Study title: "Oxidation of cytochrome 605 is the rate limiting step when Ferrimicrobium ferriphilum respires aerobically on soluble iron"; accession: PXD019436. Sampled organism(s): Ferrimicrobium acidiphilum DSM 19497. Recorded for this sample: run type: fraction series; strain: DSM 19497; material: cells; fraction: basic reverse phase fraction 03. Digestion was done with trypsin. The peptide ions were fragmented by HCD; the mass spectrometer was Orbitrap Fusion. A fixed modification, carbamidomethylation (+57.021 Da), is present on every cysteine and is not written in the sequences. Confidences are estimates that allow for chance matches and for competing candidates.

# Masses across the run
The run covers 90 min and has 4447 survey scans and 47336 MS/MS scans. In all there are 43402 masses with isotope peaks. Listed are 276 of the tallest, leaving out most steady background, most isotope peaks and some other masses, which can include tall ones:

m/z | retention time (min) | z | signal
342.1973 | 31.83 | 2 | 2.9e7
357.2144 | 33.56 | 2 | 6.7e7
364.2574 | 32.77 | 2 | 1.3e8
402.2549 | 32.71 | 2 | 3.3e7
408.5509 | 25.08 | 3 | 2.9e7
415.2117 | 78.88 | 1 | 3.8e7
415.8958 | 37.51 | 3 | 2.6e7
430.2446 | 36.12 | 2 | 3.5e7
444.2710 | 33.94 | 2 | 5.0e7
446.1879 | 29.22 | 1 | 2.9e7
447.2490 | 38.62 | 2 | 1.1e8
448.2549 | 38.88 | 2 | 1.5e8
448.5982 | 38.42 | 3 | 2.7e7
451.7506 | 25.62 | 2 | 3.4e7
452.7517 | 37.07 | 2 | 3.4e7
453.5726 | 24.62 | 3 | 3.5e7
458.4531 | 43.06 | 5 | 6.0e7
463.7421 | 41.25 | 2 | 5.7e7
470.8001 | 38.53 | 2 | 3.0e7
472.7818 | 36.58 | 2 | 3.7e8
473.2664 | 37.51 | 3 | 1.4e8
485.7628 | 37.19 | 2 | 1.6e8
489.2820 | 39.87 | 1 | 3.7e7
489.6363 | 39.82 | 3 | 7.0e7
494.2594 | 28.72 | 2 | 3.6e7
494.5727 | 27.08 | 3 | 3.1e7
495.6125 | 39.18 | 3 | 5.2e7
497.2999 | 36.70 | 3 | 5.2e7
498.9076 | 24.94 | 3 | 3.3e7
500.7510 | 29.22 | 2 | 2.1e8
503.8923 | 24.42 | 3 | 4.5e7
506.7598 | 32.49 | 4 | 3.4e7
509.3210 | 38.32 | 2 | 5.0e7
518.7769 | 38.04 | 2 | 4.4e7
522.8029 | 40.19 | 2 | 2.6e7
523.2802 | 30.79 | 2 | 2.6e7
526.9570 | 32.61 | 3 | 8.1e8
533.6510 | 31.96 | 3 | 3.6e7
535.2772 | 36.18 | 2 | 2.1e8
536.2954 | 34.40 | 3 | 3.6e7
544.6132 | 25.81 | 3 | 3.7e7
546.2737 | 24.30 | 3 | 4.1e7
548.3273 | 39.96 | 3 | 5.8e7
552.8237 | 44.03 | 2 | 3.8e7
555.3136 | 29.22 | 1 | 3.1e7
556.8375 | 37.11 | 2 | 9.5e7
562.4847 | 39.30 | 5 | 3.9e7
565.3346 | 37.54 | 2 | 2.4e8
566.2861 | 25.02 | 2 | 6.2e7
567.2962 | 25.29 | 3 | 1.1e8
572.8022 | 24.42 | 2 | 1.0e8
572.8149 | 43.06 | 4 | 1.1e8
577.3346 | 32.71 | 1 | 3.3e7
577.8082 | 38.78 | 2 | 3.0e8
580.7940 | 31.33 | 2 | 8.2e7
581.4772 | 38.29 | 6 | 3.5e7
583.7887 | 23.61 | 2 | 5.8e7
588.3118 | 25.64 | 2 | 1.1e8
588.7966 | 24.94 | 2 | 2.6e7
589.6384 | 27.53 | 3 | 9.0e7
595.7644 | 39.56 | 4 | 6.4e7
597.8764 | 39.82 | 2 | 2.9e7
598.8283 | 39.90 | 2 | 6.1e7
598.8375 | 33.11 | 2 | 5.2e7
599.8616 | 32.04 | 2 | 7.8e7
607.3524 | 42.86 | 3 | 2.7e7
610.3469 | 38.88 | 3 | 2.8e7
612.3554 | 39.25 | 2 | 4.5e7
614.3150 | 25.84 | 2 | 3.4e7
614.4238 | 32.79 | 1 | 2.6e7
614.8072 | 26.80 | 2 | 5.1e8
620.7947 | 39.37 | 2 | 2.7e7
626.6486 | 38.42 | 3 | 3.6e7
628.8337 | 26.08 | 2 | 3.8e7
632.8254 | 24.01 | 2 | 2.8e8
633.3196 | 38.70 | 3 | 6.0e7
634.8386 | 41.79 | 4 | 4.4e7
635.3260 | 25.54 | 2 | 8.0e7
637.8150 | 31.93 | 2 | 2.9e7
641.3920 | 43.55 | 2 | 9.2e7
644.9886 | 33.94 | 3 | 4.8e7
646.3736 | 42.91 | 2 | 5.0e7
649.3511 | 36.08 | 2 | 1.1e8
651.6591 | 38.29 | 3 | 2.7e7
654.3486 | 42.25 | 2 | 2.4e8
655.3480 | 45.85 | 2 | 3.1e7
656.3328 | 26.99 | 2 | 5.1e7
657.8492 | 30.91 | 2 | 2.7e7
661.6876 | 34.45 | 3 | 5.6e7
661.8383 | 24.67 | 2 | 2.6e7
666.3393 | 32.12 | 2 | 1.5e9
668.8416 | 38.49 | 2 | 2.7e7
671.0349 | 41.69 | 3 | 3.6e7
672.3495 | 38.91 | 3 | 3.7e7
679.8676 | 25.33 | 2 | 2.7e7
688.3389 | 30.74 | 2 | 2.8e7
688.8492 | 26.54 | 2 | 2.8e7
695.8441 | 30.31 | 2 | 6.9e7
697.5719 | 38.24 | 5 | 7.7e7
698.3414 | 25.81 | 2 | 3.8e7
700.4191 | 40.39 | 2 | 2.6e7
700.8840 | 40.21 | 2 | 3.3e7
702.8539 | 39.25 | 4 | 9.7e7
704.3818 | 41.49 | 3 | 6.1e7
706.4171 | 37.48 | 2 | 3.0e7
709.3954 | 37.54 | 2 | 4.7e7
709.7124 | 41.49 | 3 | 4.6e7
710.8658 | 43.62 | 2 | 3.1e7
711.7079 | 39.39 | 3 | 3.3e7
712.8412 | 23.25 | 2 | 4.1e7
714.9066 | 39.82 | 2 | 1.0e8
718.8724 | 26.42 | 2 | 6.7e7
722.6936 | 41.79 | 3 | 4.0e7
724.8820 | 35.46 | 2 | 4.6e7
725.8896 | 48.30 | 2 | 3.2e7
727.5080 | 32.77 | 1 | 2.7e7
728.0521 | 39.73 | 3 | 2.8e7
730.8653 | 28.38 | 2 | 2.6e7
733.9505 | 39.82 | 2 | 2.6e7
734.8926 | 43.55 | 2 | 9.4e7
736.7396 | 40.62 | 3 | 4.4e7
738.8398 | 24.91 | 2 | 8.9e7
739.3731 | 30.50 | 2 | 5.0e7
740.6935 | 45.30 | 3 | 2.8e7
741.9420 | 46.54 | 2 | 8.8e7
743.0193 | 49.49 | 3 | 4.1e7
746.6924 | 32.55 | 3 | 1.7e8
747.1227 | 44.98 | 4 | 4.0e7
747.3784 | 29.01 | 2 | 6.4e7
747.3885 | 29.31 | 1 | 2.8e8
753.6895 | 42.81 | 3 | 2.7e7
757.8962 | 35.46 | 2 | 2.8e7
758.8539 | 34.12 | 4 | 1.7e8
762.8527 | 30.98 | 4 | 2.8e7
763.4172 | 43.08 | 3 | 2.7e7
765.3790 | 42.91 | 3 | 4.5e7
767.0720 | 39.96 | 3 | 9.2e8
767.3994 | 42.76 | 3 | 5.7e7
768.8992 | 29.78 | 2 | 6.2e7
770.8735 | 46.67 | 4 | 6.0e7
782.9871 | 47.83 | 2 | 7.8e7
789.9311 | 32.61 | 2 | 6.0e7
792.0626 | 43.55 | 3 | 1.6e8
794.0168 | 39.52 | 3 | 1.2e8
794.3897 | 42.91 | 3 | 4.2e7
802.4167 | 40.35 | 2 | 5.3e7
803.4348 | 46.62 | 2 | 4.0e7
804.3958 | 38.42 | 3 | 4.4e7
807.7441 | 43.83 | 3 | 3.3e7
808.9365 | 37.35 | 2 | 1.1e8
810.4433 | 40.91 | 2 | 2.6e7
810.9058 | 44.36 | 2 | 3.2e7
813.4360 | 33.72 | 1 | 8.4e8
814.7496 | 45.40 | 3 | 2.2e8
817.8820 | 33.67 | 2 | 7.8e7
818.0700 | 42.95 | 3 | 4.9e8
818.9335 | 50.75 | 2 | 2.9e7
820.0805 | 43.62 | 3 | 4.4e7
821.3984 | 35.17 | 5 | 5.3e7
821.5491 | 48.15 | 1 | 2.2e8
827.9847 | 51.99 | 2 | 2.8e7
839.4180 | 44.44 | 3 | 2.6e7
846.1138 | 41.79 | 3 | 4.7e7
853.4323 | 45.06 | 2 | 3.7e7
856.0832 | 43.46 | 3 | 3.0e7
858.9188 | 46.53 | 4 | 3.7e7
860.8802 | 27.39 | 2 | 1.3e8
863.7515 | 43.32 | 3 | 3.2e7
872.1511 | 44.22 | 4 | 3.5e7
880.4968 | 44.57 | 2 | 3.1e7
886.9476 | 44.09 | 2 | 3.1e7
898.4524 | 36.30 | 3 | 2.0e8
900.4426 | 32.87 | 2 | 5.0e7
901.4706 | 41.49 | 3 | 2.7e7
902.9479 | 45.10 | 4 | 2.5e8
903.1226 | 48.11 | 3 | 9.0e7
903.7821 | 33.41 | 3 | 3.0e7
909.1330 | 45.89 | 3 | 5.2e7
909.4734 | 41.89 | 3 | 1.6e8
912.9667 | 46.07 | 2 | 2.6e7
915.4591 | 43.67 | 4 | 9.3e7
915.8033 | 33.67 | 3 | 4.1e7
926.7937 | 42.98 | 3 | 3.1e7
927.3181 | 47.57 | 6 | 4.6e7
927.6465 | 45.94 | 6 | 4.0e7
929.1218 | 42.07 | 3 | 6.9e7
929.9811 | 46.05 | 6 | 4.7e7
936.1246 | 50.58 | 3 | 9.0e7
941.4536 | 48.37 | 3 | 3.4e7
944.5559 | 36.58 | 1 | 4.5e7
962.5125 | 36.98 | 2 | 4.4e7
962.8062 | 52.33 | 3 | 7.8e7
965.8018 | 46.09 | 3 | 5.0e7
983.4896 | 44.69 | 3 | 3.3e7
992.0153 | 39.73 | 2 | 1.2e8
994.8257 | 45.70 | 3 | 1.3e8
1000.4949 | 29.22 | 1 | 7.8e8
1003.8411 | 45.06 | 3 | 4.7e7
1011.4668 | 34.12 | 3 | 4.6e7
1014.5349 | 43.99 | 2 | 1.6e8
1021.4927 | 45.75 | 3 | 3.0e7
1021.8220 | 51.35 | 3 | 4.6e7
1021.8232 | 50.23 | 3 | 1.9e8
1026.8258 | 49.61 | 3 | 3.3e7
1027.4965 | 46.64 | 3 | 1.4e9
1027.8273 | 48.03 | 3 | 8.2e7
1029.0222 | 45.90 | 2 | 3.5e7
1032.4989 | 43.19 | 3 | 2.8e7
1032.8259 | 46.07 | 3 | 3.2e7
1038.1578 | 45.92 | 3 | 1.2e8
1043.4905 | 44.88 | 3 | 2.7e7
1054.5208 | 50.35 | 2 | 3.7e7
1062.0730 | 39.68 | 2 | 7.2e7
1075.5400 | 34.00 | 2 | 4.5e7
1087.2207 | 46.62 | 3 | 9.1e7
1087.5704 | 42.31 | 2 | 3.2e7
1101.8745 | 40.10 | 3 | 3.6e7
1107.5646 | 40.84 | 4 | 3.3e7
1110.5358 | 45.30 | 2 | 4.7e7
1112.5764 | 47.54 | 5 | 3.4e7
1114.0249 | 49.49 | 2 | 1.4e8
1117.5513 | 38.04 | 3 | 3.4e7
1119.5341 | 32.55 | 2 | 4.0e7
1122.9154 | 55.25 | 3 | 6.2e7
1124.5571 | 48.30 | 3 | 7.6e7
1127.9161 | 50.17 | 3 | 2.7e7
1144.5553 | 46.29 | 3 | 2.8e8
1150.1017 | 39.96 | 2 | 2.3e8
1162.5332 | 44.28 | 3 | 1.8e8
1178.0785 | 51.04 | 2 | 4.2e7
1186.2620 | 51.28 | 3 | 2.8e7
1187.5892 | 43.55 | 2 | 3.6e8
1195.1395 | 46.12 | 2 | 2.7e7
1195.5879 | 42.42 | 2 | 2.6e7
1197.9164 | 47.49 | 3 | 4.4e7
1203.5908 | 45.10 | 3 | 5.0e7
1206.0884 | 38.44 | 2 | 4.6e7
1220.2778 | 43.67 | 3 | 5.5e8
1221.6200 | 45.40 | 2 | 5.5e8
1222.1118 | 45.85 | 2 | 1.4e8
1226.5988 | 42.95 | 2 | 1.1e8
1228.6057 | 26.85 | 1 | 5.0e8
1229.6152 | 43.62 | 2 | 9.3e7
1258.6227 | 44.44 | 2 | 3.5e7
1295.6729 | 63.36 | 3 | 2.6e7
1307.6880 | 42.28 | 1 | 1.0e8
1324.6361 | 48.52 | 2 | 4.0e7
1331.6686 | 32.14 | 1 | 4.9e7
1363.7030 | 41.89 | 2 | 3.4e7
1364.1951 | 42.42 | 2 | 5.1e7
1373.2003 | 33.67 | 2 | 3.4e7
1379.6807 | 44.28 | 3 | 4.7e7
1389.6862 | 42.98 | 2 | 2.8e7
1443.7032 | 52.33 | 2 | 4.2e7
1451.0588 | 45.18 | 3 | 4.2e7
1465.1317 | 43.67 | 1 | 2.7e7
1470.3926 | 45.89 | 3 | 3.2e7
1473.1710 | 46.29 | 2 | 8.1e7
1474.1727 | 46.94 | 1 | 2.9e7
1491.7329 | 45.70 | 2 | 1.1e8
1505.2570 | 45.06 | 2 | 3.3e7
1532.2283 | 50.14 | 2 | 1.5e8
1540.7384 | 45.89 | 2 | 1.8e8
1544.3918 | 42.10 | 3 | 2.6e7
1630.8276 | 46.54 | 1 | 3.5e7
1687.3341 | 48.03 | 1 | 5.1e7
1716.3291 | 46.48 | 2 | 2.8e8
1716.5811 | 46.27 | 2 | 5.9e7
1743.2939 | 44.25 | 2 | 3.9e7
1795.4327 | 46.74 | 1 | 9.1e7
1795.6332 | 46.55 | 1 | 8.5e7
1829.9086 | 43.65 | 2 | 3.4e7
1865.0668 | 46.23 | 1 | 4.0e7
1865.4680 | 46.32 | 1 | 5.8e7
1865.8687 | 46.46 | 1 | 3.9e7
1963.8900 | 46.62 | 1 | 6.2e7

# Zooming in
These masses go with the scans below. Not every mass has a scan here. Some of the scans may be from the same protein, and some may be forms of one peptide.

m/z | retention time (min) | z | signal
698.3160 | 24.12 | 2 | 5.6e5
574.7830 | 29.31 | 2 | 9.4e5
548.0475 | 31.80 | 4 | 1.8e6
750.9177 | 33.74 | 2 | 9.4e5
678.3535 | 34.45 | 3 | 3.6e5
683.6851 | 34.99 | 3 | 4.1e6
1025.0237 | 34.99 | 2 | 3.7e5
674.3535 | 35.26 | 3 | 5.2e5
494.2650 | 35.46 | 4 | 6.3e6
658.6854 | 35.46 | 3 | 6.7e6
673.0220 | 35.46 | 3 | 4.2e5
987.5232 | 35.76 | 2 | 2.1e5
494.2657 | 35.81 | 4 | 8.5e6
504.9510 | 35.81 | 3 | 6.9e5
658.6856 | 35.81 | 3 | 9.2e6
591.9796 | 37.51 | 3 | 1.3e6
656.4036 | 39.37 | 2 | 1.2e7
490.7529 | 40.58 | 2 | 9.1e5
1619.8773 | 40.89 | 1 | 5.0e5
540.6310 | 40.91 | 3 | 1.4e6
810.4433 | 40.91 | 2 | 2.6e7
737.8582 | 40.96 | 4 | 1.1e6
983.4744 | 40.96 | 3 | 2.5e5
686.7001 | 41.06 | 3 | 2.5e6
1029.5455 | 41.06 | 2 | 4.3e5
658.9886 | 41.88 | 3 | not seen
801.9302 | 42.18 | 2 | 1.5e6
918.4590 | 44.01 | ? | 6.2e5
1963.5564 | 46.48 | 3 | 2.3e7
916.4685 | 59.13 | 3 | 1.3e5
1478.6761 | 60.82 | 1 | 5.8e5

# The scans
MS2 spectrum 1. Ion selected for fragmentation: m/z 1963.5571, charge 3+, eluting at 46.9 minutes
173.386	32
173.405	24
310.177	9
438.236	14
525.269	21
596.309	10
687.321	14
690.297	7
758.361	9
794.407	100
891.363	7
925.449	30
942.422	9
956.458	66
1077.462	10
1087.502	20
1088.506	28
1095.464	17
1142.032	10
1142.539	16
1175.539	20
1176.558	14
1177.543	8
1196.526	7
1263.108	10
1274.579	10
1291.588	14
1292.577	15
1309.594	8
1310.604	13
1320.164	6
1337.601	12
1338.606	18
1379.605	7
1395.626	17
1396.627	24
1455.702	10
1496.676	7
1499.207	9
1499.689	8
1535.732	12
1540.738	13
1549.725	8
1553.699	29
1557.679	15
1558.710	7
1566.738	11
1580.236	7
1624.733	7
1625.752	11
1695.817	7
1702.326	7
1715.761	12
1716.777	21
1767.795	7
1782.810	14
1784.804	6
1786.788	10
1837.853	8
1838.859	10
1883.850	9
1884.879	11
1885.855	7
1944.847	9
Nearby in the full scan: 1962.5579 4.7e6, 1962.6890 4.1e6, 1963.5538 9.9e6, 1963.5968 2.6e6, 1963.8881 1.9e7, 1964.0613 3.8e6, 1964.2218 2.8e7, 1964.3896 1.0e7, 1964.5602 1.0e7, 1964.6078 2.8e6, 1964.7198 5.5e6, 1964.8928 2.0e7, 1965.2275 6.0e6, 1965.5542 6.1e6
Sequences that fit: no confident match

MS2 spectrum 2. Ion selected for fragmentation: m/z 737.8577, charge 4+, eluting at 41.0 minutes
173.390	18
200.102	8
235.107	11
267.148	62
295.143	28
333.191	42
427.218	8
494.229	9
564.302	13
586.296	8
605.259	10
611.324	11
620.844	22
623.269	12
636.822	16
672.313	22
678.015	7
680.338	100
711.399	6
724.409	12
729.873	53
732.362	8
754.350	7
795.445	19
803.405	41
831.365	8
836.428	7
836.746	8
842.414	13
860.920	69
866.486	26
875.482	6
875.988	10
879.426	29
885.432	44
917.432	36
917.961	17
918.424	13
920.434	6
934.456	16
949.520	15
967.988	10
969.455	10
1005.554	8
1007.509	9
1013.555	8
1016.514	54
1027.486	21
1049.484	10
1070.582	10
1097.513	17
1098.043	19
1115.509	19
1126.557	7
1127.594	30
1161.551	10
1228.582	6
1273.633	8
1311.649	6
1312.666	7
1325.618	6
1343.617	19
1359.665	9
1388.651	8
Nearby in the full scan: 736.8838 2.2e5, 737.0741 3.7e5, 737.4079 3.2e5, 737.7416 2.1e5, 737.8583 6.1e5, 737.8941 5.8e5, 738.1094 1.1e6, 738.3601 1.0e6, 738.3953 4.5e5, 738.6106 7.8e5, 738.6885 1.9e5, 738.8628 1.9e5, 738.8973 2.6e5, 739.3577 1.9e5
Sequences that fit:
1. FFESDKYPTIDFVSTAIRPNGDDWK, probability 99%
Source protein: Protein YceI (yceI, A0A0D8FS63)
What each peak is: {"y2": 333.191, "y7": 831.365, "y10^2": 586.296, "y11^2": 636.822, "y12": 1359.665, "y12^2": 680.338, "y13^2": 729.873, "y14^2": 803.405, "y15^2": 860.920, "y17^2": 967.988, "y18^2": 1016.514, "y18^3": 678.015, "y19^2": 1098.043, "y19^3": 732.362, "y22^3": 842.414, "y23^3": 885.432, "y24^3": 934.456, "b2": 295.143, "b6": 754.350, "b9": 1115.509, "b10": 1228.582, "b11": 1343.617, "b11^2": 672.313, "y8-H2O": 969.455, "y18-H2O^2": 1007.509, "b11-H2O": 1325.618, "a2": 267.148, "int. PTID": 427.218, "int. SDKY": 494.229}

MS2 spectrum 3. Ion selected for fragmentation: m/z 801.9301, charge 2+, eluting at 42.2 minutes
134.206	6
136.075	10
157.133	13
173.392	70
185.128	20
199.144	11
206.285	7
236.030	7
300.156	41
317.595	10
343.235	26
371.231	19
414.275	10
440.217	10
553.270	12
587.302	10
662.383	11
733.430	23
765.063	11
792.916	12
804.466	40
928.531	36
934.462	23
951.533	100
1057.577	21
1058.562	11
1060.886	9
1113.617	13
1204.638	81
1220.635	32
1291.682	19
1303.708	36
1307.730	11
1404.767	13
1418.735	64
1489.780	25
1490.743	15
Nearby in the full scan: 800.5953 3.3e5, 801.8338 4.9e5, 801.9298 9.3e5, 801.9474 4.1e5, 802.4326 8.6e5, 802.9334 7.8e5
Sequences that fit:
1. IADVN[Ammonia-loss]GVFAATFAPVK, probability 70%
Source protein: Lipoprotein (FEAC_17750, A0A0D8FT10), if the peptide is right
What each peak is: {"y3": 343.235, "y4": 414.275, "y6": 662.383, "y7": 733.430, "y8": 804.466, "y9": 951.533, "y12": 1204.638, "y13": 1303.708, "y14": 1418.735, "y15": 1489.780, "b2": 185.128, "b3": 300.156, "b6": 553.270, "a2": 157.133, "prec-H2O^2": 792.916}

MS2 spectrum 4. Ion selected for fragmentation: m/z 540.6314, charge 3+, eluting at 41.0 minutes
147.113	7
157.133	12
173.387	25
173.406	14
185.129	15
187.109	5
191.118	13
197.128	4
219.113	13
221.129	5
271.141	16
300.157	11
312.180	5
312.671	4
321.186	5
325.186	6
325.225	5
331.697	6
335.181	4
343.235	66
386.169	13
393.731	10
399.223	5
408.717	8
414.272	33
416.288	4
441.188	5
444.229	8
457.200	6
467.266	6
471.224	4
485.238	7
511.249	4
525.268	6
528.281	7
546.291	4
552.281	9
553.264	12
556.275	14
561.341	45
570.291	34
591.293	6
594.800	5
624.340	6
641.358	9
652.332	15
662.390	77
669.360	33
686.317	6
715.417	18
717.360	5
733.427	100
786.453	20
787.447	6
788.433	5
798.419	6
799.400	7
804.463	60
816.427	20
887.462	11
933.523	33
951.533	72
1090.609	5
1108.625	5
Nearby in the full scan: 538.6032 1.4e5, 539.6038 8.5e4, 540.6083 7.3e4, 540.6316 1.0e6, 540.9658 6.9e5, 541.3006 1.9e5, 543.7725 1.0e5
Sequences that fit:
1. IADVNGVFAATFAPVK, probability 99%
Source protein: Lipoprotein (FEAC_17750, A0A0D8FT10)
What each peak is: {"y1": 147.113, "y3": 343.235, "y4": 414.272, "y5": 561.341, "y6": 662.390, "y6^2": 331.697, "y7": 733.427, "y8": 804.463, "y9": 951.533, "b2": 185.129, "b3": 300.157, "b4": 399.223, "b6": 570.291, "b7": 669.360, "b8": 816.427, "b9": 887.462, "y3-H2O": 325.225, "y7-H2O": 715.417, "y8-H2O": 786.453, "y8-H2O^2": 393.731, "y9-H2O": 933.523, "y9-H2O^2": 467.266, "b6-H2O": 552.281, "b6-NH3": 553.264, "b7-NH3": 652.332, "b8-H2O": 798.419, "b8-NH3": 799.400, "a2": 157.133, "a8": 788.433, "int. FA-CO": 191.118, "int. PV": 197.128, "int. FA": 219.113, "int. VNG": 271.141, "int. DVNG": 386.169}

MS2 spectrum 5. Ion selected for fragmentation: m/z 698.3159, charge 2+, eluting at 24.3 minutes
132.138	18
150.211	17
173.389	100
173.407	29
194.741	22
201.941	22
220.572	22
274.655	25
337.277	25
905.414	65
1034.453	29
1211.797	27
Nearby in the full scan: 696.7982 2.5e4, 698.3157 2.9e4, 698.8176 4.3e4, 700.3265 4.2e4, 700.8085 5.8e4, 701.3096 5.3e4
Sequences that fit:
1. TLM[Oxidation]EPGTDQMTR, probability 60%
Source protein: 3,4-dehydroadipyl-CoA semialdehyde dehydrogenase (boxD, A0A0D8FS84), if the peptide is right
What each peak is: {"y8": 905.414, "y9": 1034.453}

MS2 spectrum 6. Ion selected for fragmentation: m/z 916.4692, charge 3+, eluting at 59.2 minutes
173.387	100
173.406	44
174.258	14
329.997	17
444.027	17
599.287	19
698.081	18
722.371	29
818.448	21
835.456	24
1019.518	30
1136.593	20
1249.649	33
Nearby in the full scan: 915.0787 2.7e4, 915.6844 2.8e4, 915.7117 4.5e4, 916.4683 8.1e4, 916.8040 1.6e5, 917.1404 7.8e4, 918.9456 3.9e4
Sequences that fit:
1. ALPDLSESSPSVDSLIDSVLTEMTIK, probability 60%
Source protein: 3,4-dehydroadipyl-CoA semialdehyde dehydrogenase (boxD, A0A0D8FS84), if the peptide is right
What each peak is: {"y6": 722.371, "y7": 835.456, "y10": 1136.593, "y11": 1249.649, "y7-NH3": 818.448}

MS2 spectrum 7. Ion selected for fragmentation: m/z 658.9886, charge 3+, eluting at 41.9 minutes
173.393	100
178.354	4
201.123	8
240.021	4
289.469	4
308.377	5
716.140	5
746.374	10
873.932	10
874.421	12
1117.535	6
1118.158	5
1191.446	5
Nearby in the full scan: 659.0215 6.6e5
Sequences that fit:
1. DLDTDGLKEELAELEER, probability 60%
Source protein: Formate hydrogenlyase subunit 5 (hycE, A0A0D8FQX4), if the peptide is right
What each peak is: {"y6": 746.374, "y9": 1117.535, "y15^2": 873.932, "a2": 201.123}

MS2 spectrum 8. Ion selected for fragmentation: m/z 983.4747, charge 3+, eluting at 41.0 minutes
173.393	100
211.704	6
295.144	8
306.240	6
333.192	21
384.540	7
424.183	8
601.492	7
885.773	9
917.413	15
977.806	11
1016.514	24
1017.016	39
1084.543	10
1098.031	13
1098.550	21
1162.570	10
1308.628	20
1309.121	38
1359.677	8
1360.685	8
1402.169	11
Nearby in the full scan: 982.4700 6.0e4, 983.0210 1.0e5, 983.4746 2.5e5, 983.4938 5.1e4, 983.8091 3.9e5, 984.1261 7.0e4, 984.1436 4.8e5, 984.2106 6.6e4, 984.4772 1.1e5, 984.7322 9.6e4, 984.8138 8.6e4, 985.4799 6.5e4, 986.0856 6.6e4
The same neutral mass as scan 2, in a different charge state and at about the same time. The peaks in common include scan 2's b2, y2, y12, y18^2 and y19^2.
Sequences that fit:
1. FFESDKYPTIDFVSTAIRPNGDDWK, probability 90%
Source protein: Protein YceI (yceI, A0A0D8FS63)
What each peak is: {"y2": 333.192, "y12": 1359.677, "y18^2": 1016.514, "y19^2": 1098.031, "b2": 295.144, "b3": 424.183, "b7": 917.413, "b23^2": 1308.628, "prec-NH3^3": 977.806, "y18^2 isotope": 1017.016, "b23^2 isotope": 1309.121, "y12 isotope": 1360.685}

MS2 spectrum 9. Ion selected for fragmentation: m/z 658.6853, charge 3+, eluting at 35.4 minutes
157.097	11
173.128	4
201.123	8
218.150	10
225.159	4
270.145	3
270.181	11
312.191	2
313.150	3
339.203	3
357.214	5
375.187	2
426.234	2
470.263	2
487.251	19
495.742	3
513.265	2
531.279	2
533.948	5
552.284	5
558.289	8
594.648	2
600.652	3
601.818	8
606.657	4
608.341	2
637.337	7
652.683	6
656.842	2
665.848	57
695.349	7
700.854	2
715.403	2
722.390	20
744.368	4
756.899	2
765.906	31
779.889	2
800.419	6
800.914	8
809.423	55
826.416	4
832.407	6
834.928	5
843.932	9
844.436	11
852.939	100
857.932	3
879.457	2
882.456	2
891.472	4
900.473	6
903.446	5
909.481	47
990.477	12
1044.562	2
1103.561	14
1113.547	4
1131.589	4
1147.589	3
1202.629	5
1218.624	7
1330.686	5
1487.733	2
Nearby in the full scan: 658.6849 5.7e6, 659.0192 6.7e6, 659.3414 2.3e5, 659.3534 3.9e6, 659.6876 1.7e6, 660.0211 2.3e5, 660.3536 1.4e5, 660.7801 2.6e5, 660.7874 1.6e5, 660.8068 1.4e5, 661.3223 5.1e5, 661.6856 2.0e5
Sequences that fit:
1. GVLSSSLGAVLSAHHAPGN[Deamidated]AK, probability 95%
Source protein: Lipoprotein (FEAC_17750, A0A0D8FT10)
What each peak is: {"y2": 218.150, "y5": 487.251, "y6": 558.289, "y7": 695.349, "y8": 832.407, "y9": 903.446, "y10": 990.477, "y10^2": 495.742, "y11": 1103.561, "y11^2": 552.284, "y12": 1202.629, "y12^2": 601.818, "y13^2": 637.337, "y14": 1330.686, "y14^2": 665.848, "y15^2": 722.390, "y16^2": 765.906, "y17^2": 809.423, "y18^2": 852.939, "y19^2": 909.481, "y19^3": 606.657, "b2": 157.097, "b3": 270.181, "b4": 357.214, "b6": 531.279, "y2-NH3": 201.123, "y14-H2O^2": 656.842, "y16-H2O^2": 756.899, "y17-H2O^2": 800.419, "y17-NH3^2": 800.914, "y18-H2O^2": 843.932, "y19-H2O^2": 900.473, "b4-H2O": 339.203, "b5-H2O": 426.234, "b6-H2O": 513.265, "prec-H2O^3": 652.683, "int. LSSS": 375.187, "y18-H2O^2 isotope": 844.436}

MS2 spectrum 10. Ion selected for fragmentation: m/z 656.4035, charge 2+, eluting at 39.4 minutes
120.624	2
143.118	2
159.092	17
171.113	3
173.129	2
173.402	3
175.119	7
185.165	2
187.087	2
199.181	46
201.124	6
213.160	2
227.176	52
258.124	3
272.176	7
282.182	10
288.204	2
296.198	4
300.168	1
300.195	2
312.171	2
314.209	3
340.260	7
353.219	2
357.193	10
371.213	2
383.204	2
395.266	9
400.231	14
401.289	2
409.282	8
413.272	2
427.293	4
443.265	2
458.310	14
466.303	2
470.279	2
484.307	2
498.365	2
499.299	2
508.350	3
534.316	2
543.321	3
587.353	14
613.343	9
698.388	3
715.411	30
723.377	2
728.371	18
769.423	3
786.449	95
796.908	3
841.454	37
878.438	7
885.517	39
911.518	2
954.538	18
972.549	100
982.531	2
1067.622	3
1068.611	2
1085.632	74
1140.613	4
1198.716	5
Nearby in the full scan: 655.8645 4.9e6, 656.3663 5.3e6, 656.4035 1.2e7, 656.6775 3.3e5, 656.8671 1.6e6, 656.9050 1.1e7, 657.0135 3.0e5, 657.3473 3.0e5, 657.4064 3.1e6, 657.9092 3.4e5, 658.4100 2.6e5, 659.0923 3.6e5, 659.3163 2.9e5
Sequences that fit:
1. LLLSVAQEGLIR, probability 99%
Source protein: Acyl-CoA thioesterase 2 (tesB, A0A0D8FYP1)
What each peak is: {"y1": 175.119, "y2": 288.204, "y3": 401.289, "y4": 458.310, "y5": 587.353, "y6": 715.411, "y7": 786.449, "y8": 885.517, "y8^2": 443.265, "y9": 972.549, "y10": 1085.632, "y10^2": 543.321, "y11": 1198.716, "b2": 227.176, "b3": 340.260, "b4": 427.293, "b9": 911.518, "y6-NH3": 698.388, "y7-NH3": 769.423, "y9-H2O": 954.538, "y10-H2O": 1067.622, "y10-NH3": 1068.611, "y10-H2O^2": 534.316, "b4-H2O": 409.282, "b5-H2O": 508.350, "a2": 199.181, "int. LS-CO": 173.129, "int. LS": 201.124, "int. LSV-H2O": 282.182, "int. LLS-H2O": 296.198, "int. LSV": 300.195, "int. LLS": 314.209}
Looks chimeric with: VAWILDNVPGAR (2+, m/z 655.86): b2 171.113, b3 357.193, y4 400.231, b4 470.279, y5 499.299, y6 613.343, y7 728.371, y8 841.454, y10 1140.613

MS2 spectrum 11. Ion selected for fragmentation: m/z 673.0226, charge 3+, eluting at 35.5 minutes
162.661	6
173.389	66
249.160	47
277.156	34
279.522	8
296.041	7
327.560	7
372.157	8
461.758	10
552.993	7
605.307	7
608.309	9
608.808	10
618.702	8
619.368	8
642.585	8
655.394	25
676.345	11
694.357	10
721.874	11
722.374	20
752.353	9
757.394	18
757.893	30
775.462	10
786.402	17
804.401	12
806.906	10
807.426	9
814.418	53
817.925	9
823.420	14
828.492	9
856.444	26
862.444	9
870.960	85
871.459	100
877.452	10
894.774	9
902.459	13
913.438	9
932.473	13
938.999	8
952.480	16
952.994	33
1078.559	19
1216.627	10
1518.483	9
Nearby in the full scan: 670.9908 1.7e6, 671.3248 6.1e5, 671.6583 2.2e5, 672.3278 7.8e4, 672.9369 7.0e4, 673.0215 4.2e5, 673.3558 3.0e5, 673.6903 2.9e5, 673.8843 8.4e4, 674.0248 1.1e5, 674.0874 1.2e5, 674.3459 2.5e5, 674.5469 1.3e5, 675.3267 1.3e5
Sequences that fit:
1. LYINAGGIHGSGLSVTSGWK, probability 90%
Source protein: Lipoprotein (FEAC_17750, A0A0D8FT10)
What each peak is: {"y11": 1078.559, "y12^2": 608.309, "y15^2": 721.874, "y16^2": 757.394, "y18^2": 870.960, "y19^2": 952.480, "b2": 277.156, "b17^2": 814.418, "y18-NH3^2": 862.444, "a2": 249.160, "y12^2 isotope": 608.808, "y16^2 isotope": 757.893, "y18^2 isotope": 871.459}

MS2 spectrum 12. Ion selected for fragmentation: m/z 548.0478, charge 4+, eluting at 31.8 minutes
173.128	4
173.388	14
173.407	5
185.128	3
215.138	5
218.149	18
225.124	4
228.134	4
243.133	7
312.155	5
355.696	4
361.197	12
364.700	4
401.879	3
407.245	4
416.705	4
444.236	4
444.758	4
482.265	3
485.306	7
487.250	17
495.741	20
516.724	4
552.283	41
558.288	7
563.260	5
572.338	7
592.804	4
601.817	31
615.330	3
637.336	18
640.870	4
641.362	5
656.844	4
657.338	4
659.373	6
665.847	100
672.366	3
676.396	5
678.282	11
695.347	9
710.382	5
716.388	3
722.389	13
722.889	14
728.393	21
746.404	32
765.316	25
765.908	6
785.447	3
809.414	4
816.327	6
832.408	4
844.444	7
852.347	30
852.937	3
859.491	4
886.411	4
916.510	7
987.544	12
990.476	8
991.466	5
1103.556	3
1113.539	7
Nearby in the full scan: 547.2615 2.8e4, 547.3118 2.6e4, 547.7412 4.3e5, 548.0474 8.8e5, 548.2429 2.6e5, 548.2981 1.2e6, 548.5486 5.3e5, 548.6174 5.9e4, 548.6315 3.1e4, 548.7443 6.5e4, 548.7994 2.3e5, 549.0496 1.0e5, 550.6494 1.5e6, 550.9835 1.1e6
Relative to scan 9, the neutral mass is about 215.13 Da heavier. Recurring here: scan 9's y11^2, y12^2, y13^2, y14^2, y15^2, y16^2, y17^2 and y18^2. Shifted by that mass: scan 9's b3 to 485.306 (b5 here), b4 to 572.338 (b6 here), b6 to 746.404 (b8 here).
Sequences that fit:
1. SKGVLSSSLGAVLSAHHAPGN[Deamidated]AK, probability 98%
Source protein: Lipoprotein (FEAC_17750, A0A0D8FT10)
What each peak is: {"y2": 218.149, "y5": 487.250, "y6": 558.288, "y7": 695.347, "y8": 832.408, "y8^2": 416.705, "y10": 990.476, "y10^2": 495.741, "y11": 1103.556, "y11^2": 552.283, "y12^2": 601.817, "y13^2": 637.336, "y14^2": 665.847, "y14^3": 444.236, "y15^2": 722.389, "y16^2": 765.908, "y17^2": 809.414, "y18^2": 852.937, "b5": 485.306, "b6": 572.338, "b7": 659.373, "b8": 746.404, "b9": 859.491, "b10": 916.510, "b11": 987.544, "y9-NH3": 886.411, "y14-H2O^2": 656.844, "y14-NH3^2": 657.338, "b7-H2O": 641.362, "b8-H2O": 728.393, "b8-H2O^2": 364.700, "int. GAV": 228.134, "y15^2 isotope": 722.889}

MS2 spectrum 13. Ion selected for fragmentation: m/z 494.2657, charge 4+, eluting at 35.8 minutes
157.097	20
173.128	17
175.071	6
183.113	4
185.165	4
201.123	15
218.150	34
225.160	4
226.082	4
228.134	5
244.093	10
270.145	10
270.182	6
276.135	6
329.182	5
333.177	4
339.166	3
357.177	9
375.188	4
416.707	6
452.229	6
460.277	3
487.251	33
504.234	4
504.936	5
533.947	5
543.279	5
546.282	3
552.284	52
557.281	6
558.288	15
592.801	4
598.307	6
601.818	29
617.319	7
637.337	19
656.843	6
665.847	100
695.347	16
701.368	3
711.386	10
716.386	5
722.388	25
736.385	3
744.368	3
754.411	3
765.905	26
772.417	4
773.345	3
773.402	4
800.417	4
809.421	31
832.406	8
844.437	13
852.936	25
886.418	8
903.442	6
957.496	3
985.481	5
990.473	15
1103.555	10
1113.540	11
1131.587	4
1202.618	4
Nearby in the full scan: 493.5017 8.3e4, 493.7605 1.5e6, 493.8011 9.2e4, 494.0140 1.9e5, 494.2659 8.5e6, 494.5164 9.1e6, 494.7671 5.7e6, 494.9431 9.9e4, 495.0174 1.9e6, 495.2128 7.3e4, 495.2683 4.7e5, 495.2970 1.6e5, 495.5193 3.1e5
The same neutral mass as scan 9, in a different charge state and at about the same time. Recurring here: scan 9's y12, y12^2, y13^2, y14^2, y15^2, y16^2, y17^2 and y18^2.
Sequences that fit:
1. GVLSSSLGAVLSAHHAPGN[Deamidated]AK, probability 99%
Source protein: Lipoprotein (FEAC_17750, A0A0D8FT10)
What each peak is: {"y2": 218.150, "y3": 333.177, "y5": 487.251, "y6": 558.288, "y7": 695.347, "y8": 832.406, "y8^2": 416.707, "y9": 903.442, "y9^2": 452.229, "y10": 990.473, "y11": 1103.555, "y11^2": 552.284, "y12": 1202.618, "y12^2": 601.818, "y13^2": 637.337, "y14^2": 665.847, "y15^2": 722.388, "y16^2": 765.905, "y17^2": 809.421, "y18^2": 852.936, "b2": 157.097, "b3": 270.182, "b9": 772.417, "y2-NH3": 201.123, "y9-NH3": 886.418, "y11-H2O^2": 543.279, "y14-H2O^2": 656.843, "y17-H2O^2": 800.417, "b9-H2O": 754.411, "int. SS": 175.071, "int. GAV": 228.134, "int. GN[Deamidated]A": 244.093, "int. SLGA": 329.182, "int. LSSS": 375.188}

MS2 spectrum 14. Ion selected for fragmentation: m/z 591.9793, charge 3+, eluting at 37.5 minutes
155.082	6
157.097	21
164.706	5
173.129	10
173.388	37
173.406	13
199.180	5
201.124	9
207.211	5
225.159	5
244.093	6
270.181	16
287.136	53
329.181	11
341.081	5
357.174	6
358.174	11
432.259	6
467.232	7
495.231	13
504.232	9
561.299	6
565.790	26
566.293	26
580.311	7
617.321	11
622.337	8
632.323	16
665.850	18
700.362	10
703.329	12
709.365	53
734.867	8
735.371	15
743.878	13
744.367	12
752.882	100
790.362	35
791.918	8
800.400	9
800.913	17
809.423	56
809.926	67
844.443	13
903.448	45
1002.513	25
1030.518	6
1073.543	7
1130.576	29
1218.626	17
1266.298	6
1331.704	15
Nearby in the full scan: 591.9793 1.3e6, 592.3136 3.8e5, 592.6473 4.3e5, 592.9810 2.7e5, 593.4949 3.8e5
Relative to scan 13, the neutral mass is about 200.12 Da lighter. Recurring here: that scan's b2 and b3. Moved by the same mass: scan 13's y5 to 287.136 (y3 here), y6 to 358.174 (y4 here), y7 to 495.231 (y5 here), y9 to 703.329 (y7 here), y10 to 790.362 (y8 here).
Sequences that fit:
1. GVLSSSLGAVLSAHHAPGN, probability 99%
Source protein: Lipoprotein (FEAC_17750, A0A0D8FT10)
What each peak is: {"y3": 287.136, "y4": 358.174, "y5": 495.231, "y7": 703.329, "y8": 790.362, "y9": 903.448, "y10": 1002.513, "y11": 1073.543, "y12": 1130.576, "y12^2": 565.790, "y13^2": 622.337, "y14^2": 665.850, "y15^2": 709.365, "y16^2": 752.882, "y17^2": 809.423, "b2": 157.097, "b3": 270.181, "y15-H2O^2": 700.362, "y16-H2O^2": 743.878, "y16-NH3^2": 744.367, "y17-NH3^2": 800.913, "int. PG": 155.082, "int. LS-CO": 173.129, "int. LS": 201.124, "int. SLGA": 329.181, "y12^2 isotope": 566.293, "y17^2 isotope": 809.926}

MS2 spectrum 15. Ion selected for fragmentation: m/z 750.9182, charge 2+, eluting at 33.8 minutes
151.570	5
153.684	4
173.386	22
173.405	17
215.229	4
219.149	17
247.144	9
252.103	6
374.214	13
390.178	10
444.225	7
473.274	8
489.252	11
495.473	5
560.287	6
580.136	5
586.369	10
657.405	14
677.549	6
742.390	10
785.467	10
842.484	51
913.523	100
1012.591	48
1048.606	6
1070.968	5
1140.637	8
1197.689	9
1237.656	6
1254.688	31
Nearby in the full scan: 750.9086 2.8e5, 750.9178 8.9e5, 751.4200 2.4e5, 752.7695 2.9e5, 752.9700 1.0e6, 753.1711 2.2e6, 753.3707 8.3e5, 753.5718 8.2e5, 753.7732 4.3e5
Sequences that fit:
1. VFGGQVAGQALVAAGR, probability 99%
Source protein: Acyl-CoA thioesterase 2 (tesB, A0A0D8FYP1)
What each peak is: {"y4": 374.214, "y6": 586.369, "y7": 657.405, "y8": 785.467, "y9": 842.484, "y10": 913.523, "y11": 1012.591, "y12": 1140.637, "y13": 1197.689, "y14": 1254.688, "b2": 247.144, "b5": 489.252, "y14-NH3": 1237.656, "a2": 219.149, "int. FGGQ": 390.178}

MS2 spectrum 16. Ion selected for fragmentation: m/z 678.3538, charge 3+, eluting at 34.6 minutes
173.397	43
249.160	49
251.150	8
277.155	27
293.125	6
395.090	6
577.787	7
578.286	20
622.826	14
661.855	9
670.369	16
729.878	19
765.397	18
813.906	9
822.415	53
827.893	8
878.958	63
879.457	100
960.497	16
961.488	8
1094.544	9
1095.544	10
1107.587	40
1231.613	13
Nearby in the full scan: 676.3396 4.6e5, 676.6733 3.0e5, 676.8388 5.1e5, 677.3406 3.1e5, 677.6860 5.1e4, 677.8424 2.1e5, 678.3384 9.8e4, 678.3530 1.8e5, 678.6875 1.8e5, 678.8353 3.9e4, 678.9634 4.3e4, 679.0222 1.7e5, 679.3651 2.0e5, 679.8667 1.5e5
Sequences that fit:
1. LYINAGGIHGSGLSVTSGW[Oxidation]K, probability 30%
2. LYINAGGIH[Oxidation]GSGLSVTSGWK, probability 5%
Positional isomers that this scan does not fully resolve.
Source protein: Lipoprotein (FEAC_17750, A0A0D8FT10), if the peptide is right
What each peak is for the first candidate: {"y11": 1094.544, "y12": 1231.613, "y15^2": 729.878, "y16^2": 765.397, "y17^2": 822.415, "y18^2": 878.958, "y19^2": 960.497, "b2": 277.155, "y17-NH3^2": 813.906, "b14-H2O^2": 661.855, "a2": 249.160, "int. IH": 251.150, "y18^2 isotope": 879.457, "y11 isotope": 1095.544}

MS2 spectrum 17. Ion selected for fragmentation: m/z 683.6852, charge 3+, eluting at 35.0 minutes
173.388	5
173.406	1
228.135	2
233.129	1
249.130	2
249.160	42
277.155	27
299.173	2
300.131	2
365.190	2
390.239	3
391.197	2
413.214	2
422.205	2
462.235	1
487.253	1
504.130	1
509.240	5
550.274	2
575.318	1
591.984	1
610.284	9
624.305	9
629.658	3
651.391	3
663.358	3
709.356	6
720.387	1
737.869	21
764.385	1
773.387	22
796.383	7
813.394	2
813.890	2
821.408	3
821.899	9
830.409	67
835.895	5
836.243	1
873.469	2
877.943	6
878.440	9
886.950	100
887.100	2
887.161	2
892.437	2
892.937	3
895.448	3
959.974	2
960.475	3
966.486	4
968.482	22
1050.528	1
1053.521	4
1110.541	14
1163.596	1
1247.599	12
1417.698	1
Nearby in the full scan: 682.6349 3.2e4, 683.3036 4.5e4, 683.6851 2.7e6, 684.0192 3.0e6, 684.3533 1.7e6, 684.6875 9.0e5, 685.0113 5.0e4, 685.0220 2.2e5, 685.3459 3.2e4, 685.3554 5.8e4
Relative to scan 11, this peptide measures about 31.99 Da heavier. Shared peaks include scan 11's b2. Moved by the same mass, divided by the ion's charge: scan 11's y11 to 1110.541, y12^2 to 624.305, y15^2 to 737.869, y16^2 to 773.387, y18^2 to 886.950.
Sequences that fit:
1. LYINAGGIHGSGLSVTSGW[Dioxidation]K, probability 90%
Source protein: Lipoprotein (FEAC_17750, A0A0D8FT10)
What each peak is: {"y3": 422.205, "y4": 509.240, "y5": 610.284, "y6": 709.356, "y7": 796.383, "y9": 966.486, "y10": 1053.521, "y11": 1110.541, "y12": 1247.599, "y12^2": 624.305, "y14": 1417.698, "y15^2": 737.869, "y16^2": 773.387, "y17^2": 830.409, "y18^2": 886.950, "y19^2": 968.482, "b2": 277.155, "b3": 390.239, "b5": 575.318, "b15^2": 720.387, "y8-NH3": 892.437, "y16-H2O^2": 764.385, "y17-H2O^2": 821.408, "y17-NH3^2": 821.899, "y18-H2O^2": 877.943, "y18-NH3^2": 878.440, "y19-NH3^2": 959.974, "b4-NH3": 487.253, "a2": 249.160, "int. IN": 228.135, "int. INA": 299.173, "int. NAGG": 300.131, "int. YIN": 391.197, "int. YINA": 462.235, "y19-NH3^2 isotope": 960.475}

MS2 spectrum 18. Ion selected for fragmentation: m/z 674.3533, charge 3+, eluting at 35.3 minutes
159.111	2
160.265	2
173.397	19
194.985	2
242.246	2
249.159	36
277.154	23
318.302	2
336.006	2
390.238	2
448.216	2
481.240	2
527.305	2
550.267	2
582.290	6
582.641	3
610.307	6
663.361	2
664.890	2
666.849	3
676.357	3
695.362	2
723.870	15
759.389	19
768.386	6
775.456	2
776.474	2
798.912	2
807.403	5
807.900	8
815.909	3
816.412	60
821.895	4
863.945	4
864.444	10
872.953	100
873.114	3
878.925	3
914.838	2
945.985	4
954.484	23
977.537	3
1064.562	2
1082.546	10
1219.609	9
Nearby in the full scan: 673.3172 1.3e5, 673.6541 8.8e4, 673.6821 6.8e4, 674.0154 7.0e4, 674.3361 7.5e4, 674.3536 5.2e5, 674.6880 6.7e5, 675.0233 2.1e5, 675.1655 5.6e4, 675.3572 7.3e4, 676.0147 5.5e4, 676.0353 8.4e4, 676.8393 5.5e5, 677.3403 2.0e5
Relative to scan 11, this peptide measures about 3.99 Da heavier. Recurring here: scan 11's b2. Moved by the same mass, divided by the ion's charge: scan 11's y11 to 1082.546, y12^2 to 610.307, y15^2 to 723.870, y16^2 to 759.389, y18^2 to 872.953.
Sequences that fit:
1. LYINAGGIHGSGLSVTSGW[Trp->Kynurenin]K, probability 85%
Source protein: Lipoprotein (FEAC_17750, A0A0D8FT10)
What each peak is: {"y4": 481.240, "y5": 582.290, "y7": 768.386, "y11": 1082.546, "y12": 1219.609, "y12^2": 610.307, "y13^2": 666.849, "y14^2": 695.362, "y15^2": 723.870, "y16^2": 759.389, "y17^2": 816.412, "y18^2": 872.953, "y19^2": 954.484, "b2": 277.154, "b3": 390.238, "y8-NH3": 864.444, "y17-H2O^2": 807.403, "y17-NH3^2": 807.900, "y18-H2O^2": 863.945, "a2": 249.159}

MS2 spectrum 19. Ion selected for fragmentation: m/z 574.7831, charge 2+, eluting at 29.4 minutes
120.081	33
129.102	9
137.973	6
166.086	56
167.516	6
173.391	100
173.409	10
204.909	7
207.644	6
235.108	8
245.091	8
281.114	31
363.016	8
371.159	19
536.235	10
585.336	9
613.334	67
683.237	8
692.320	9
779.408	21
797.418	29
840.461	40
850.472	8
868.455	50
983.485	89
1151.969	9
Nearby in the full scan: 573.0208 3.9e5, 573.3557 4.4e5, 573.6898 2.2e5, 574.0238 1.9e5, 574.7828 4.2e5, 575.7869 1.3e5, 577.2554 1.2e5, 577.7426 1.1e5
Sequences that fit:
1. VRVEEPSADF, probability 85%
Source protein: Uncharacterized protein (FEAC_21580, A0A0D8FUY4)
What each peak is: {"y1": 166.086, "y2": 281.114, "y5": 536.235, "b5": 613.334, "b7": 797.418, "b8": 868.455, "b9": 983.485, "b7-H2O": 779.408, "a5": 585.336, "a8": 840.461, "int. PSAD": 371.159, "imm F": 120.081}

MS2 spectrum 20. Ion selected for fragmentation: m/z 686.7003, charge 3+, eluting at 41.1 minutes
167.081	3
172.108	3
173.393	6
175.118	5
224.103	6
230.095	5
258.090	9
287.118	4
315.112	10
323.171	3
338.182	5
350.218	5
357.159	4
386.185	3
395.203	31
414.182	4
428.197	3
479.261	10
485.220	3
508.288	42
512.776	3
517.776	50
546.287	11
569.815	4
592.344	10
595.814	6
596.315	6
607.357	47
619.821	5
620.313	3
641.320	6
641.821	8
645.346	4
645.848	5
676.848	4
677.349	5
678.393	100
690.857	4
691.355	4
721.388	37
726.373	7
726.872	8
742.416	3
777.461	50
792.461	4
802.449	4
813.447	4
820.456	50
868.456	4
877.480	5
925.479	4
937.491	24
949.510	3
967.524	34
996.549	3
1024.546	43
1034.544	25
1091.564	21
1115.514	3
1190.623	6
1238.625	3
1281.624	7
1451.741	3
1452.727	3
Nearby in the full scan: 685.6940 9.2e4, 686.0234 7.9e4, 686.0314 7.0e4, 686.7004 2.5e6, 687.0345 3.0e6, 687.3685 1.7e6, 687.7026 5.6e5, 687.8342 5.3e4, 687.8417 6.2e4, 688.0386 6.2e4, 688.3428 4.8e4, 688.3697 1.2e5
Sequences that fit:
1. LVHELEVFGPCVAVIGYR, probability 99%
Source protein: 3,4-dehydroadipyl-CoA semialdehyde dehydrogenase (boxD, A0A0D8FS84)
What each peak is: {"y1": 175.118, "y2": 338.182, "y3": 395.203, "y4": 508.288, "y5": 607.357, "y6": 678.393, "y7": 777.461, "y8": 937.491, "y9": 1034.544, "y9^2": 517.776, "y10": 1091.564, "y10^2": 546.287, "y11": 1238.625, "y11^2": 619.821, "b3": 350.218, "b4": 479.261, "b5": 592.344, "b6": 721.388, "b7": 820.456, "b8": 967.524, "b9": 1024.546, "b9^2": 512.776, "b11": 1281.624, "b11^2": 641.320, "b12^2": 690.857, "b13": 1451.741, "b13^2": 726.373, "b7-H2O": 802.449, "b8-H2O": 949.510, "a7": 792.461, "a9": 996.549, "int. PC-CO": 230.095, "int. PC": 258.090, "int. GPC": 315.112, "int. PCV": 357.159, "int. GPCV": 414.182, "int. PCVA": 428.197, "b11^2 isotope": 641.821, "b12^2 isotope": 691.355, "b13^2 isotope": 726.872}

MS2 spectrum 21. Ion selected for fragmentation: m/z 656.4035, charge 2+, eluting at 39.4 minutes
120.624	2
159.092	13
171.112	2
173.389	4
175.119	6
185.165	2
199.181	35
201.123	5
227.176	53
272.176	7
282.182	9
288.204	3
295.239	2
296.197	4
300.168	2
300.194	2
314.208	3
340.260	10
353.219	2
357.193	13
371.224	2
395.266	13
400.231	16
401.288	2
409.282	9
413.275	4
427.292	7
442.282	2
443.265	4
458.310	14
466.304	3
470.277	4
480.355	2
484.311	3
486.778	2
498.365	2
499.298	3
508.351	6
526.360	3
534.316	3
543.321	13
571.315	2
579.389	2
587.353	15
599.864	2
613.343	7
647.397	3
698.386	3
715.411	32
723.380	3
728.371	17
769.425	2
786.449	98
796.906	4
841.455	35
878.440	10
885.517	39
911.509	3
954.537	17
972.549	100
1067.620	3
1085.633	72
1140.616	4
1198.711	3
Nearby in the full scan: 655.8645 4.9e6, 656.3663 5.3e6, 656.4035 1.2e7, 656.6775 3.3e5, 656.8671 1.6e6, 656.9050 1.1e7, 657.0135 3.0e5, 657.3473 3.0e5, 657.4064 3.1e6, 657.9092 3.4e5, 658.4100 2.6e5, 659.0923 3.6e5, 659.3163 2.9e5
The same precursor as scan 10 and at about the same time. Shared peaks include scan 10's y6, y7, y8, y8^2, y9, y10, y10^2 and y11.
Sequences that fit:
1. LLLSVAQEGLIR, probability 99%
Source protein: Acyl-CoA thioesterase 2 (tesB, A0A0D8FYP1)
What each peak is: {"y1": 175.119, "y2": 288.204, "y3": 401.288, "y4": 458.310, "y5": 587.353, "y6": 715.411, "y7": 786.449, "y8": 885.517, "y8^2": 443.265, "y9": 972.549, "y9^2": 486.778, "y10": 1085.633, "y10^2": 543.321, "y11": 1198.711, "y11^2": 599.864, "b2": 227.176, "b3": 340.260, "b4": 427.292, "b5": 526.360, "y6-NH3": 698.386, "y7-NH3": 769.425, "y9-H2O": 954.537, "y10-H2O": 1067.620, "y10-H2O^2": 534.316, "b4-H2O": 409.282, "b5-H2O": 508.351, "b6-H2O": 579.389, "a2": 199.181, "a5": 498.365, "prec-H2O^2": 647.397, "int. LS": 201.123, "int. LSV-H2O": 282.182, "int. LLS-H2O": 296.197, "int. LSV": 300.194, "int. LLS": 314.208, "int. LLSV": 413.275}
Looks chimeric with: VAWILDNVPGAR (2+, m/z 655.86): b2 171.112, b3 357.193, y4 400.231, b4 470.277, y5 499.298, y6 613.343, y7 728.371, y8 841.455, y10 1140.616

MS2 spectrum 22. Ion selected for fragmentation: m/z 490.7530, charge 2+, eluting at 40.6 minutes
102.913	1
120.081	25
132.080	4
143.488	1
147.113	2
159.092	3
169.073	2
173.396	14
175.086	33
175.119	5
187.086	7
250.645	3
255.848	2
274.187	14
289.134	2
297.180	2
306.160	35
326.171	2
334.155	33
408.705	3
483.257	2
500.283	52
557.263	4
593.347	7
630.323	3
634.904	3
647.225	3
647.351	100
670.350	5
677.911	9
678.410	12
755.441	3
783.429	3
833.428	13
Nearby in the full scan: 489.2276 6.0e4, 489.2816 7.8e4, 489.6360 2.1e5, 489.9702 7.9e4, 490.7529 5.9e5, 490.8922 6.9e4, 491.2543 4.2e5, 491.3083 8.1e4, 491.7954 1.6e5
Sequences that fit:
1. FWFPEVR, probability 99%
Source protein: Putative polyketide biosynthesis enoyl-CoA hydratase PksH (pksH, A0A0D8FW65)
What each peak is: {"y1": 175.119, "y2": 274.187, "y4": 500.283, "y4^2": 250.645, "y5": 647.351, "y6": 833.428, "b2": 334.155, "y4-NH3": 483.257, "y5-NH3": 630.323, "y6-NH3^2": 408.705, "a2": 306.160, "int. PEV": 326.171, "imm F": 120.081, "imm W": 159.092}

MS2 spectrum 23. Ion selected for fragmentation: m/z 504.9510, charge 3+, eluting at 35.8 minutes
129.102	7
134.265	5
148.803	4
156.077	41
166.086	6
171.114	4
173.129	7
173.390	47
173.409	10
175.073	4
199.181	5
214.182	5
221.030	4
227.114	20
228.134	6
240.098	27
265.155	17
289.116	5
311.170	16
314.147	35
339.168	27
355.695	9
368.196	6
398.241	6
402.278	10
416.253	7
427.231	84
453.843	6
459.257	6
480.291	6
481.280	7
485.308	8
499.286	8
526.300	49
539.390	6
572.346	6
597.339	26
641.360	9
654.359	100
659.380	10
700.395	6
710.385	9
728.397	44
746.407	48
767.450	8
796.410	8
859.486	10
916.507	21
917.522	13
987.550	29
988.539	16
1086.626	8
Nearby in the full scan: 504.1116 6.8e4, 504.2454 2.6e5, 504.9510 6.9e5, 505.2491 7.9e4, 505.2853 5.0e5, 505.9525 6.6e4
Against scan 12, the neutral mass is about 676.33 Da lighter. Recurring here: that scan's b5, b6, b7, b8, b9, b10 and b11. Shifted by that mass: that scan's y8 to 156.077 (y1 here), y10 to 314.147 (y3 here), y11 to 427.231 (y4 here).
Sequences that fit:
1. SKGVLSSSLGAVLSAH, probability 99%
Source protein: Lipoprotein (FEAC_17750, A0A0D8FT10)
What each peak is: {"y1": 156.077, "y2": 227.114, "y3": 314.147, "y4": 427.231, "y5": 526.300, "y6": 597.339, "y7": 654.359, "y8": 767.450, "b5": 485.308, "b6": 572.346, "b7": 659.380, "b8": 746.407, "b9": 859.486, "b10": 916.507, "b11": 987.550, "b12": 1086.626, "b7-H2O": 641.360, "b8-H2O": 728.397, "int. LG": 171.114, "int. SS": 175.073, "int. GAV": 228.134}

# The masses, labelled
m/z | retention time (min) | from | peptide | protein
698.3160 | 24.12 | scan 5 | TLM[Oxidation]EPGTDQMTR (uncertain) | boxD, if the peptide is right
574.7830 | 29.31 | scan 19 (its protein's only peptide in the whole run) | VRVEEPSADF | Uncharacterized protein (A0A0D8FUY4) (rests on one peptide)
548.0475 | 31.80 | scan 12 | SKGVLSSSLGAVLSAHHAPGN[Deamidated]AK | Lipoprotein (A0A0D8FT10)
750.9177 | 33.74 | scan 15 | VFGGQVAGQALVAAGR | tesB
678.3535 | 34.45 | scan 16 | LYINAGGIHGSGLSVTSGW[Oxidation]K (only a guess) | Lipoprotein (A0A0D8FT10), if the peptide is right
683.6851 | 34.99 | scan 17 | LYINAGGIHGSGLSVTSGW[Dioxidation]K | Lipoprotein (A0A0D8FT10)
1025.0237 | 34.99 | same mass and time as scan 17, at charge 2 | LYINAGGIHGSGLSVTSGW[Dioxidation]K | Lipoprotein (A0A0D8FT10)
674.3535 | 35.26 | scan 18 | LYINAGGIHGSGLSVTSGW[Trp->Kynurenin]K | Lipoprotein (A0A0D8FT10)
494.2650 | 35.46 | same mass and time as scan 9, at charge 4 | GVLSSSLGAVLSAHHAPGN[Deamidated]AK | Lipoprotein (A0A0D8FT10)
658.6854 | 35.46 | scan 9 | GVLSSSLGAVLSAHHAPGN[Deamidated]AK | Lipoprotein (A0A0D8FT10)
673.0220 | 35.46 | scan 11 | LYINAGGIHGSGLSVTSGWK | Lipoprotein (A0A0D8FT10)
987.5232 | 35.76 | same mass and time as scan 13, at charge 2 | GVLSSSLGAVLSAHHAPGN[Deamidated]AK | Lipoprotein (A0A0D8FT10)
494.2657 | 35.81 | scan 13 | GVLSSSLGAVLSAHHAPGN[Deamidated]AK | Lipoprotein (A0A0D8FT10)
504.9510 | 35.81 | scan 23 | SKGVLSSSLGAVLSAH | Lipoprotein (A0A0D8FT10)
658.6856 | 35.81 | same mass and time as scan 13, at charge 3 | GVLSSSLGAVLSAHHAPGN[Deamidated]AK | Lipoprotein (A0A0D8FT10)
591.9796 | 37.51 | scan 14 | GVLSSSLGAVLSAHHAPGN | Lipoprotein (A0A0D8FT10)
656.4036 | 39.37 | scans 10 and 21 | LLLSVAQEGLIR | tesB
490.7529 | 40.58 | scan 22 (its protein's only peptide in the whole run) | FWFPEVR | pksH (rests on one peptide)
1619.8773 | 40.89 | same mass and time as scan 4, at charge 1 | IADVNGVFAATFAPVK | Lipoprotein (A0A0D8FT10)
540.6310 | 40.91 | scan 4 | IADVNGVFAATFAPVK | Lipoprotein (A0A0D8FT10)
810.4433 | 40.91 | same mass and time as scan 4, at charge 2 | IADVNGVFAATFAPVK | Lipoprotein (A0A0D8FT10)
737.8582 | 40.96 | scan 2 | FFESDKYPTIDFVSTAIRPNGDDWK | yceI
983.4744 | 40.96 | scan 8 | FFESDKYPTIDFVSTAIRPNGDDWK | yceI
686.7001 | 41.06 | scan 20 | LVHELEVFGPCVAVIGYR | boxD
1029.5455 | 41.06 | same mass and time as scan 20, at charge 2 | LVHELEVFGPCVAVIGYR | boxD
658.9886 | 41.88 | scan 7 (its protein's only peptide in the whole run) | DLDTDGLKEELAELEER (uncertain) | hycE, if the peptide is right (rests on one peptide)
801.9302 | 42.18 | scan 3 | IADVN[Ammonia-loss]GVFAATFAPVK (uncertain) | Lipoprotein (A0A0D8FT10), if the peptide is right
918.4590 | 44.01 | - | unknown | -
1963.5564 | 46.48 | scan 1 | unknown | -
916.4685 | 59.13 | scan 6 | ALPDLSESSPSVDSLIDSVLTEMTIK (uncertain) | boxD, if the peptide is right
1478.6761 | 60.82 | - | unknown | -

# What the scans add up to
- Scans 4, 9, 11, 12, 13, 14, 17, 18 and 23: 6 peptides of Lipoprotein (FEAC_17750, A0A0D8FT10). These scans cover residues 125-144, 217-239 and 251-266 of its 307 residues. Scans 3 and 16 may belong here too.
- Scans 10, 15 and 21: 2 peptides of Acyl-CoA thioesterase 2 (tesB, A0A0D8FYP1). These scans cover residues 34-49 and 269-280 of its 283 residues.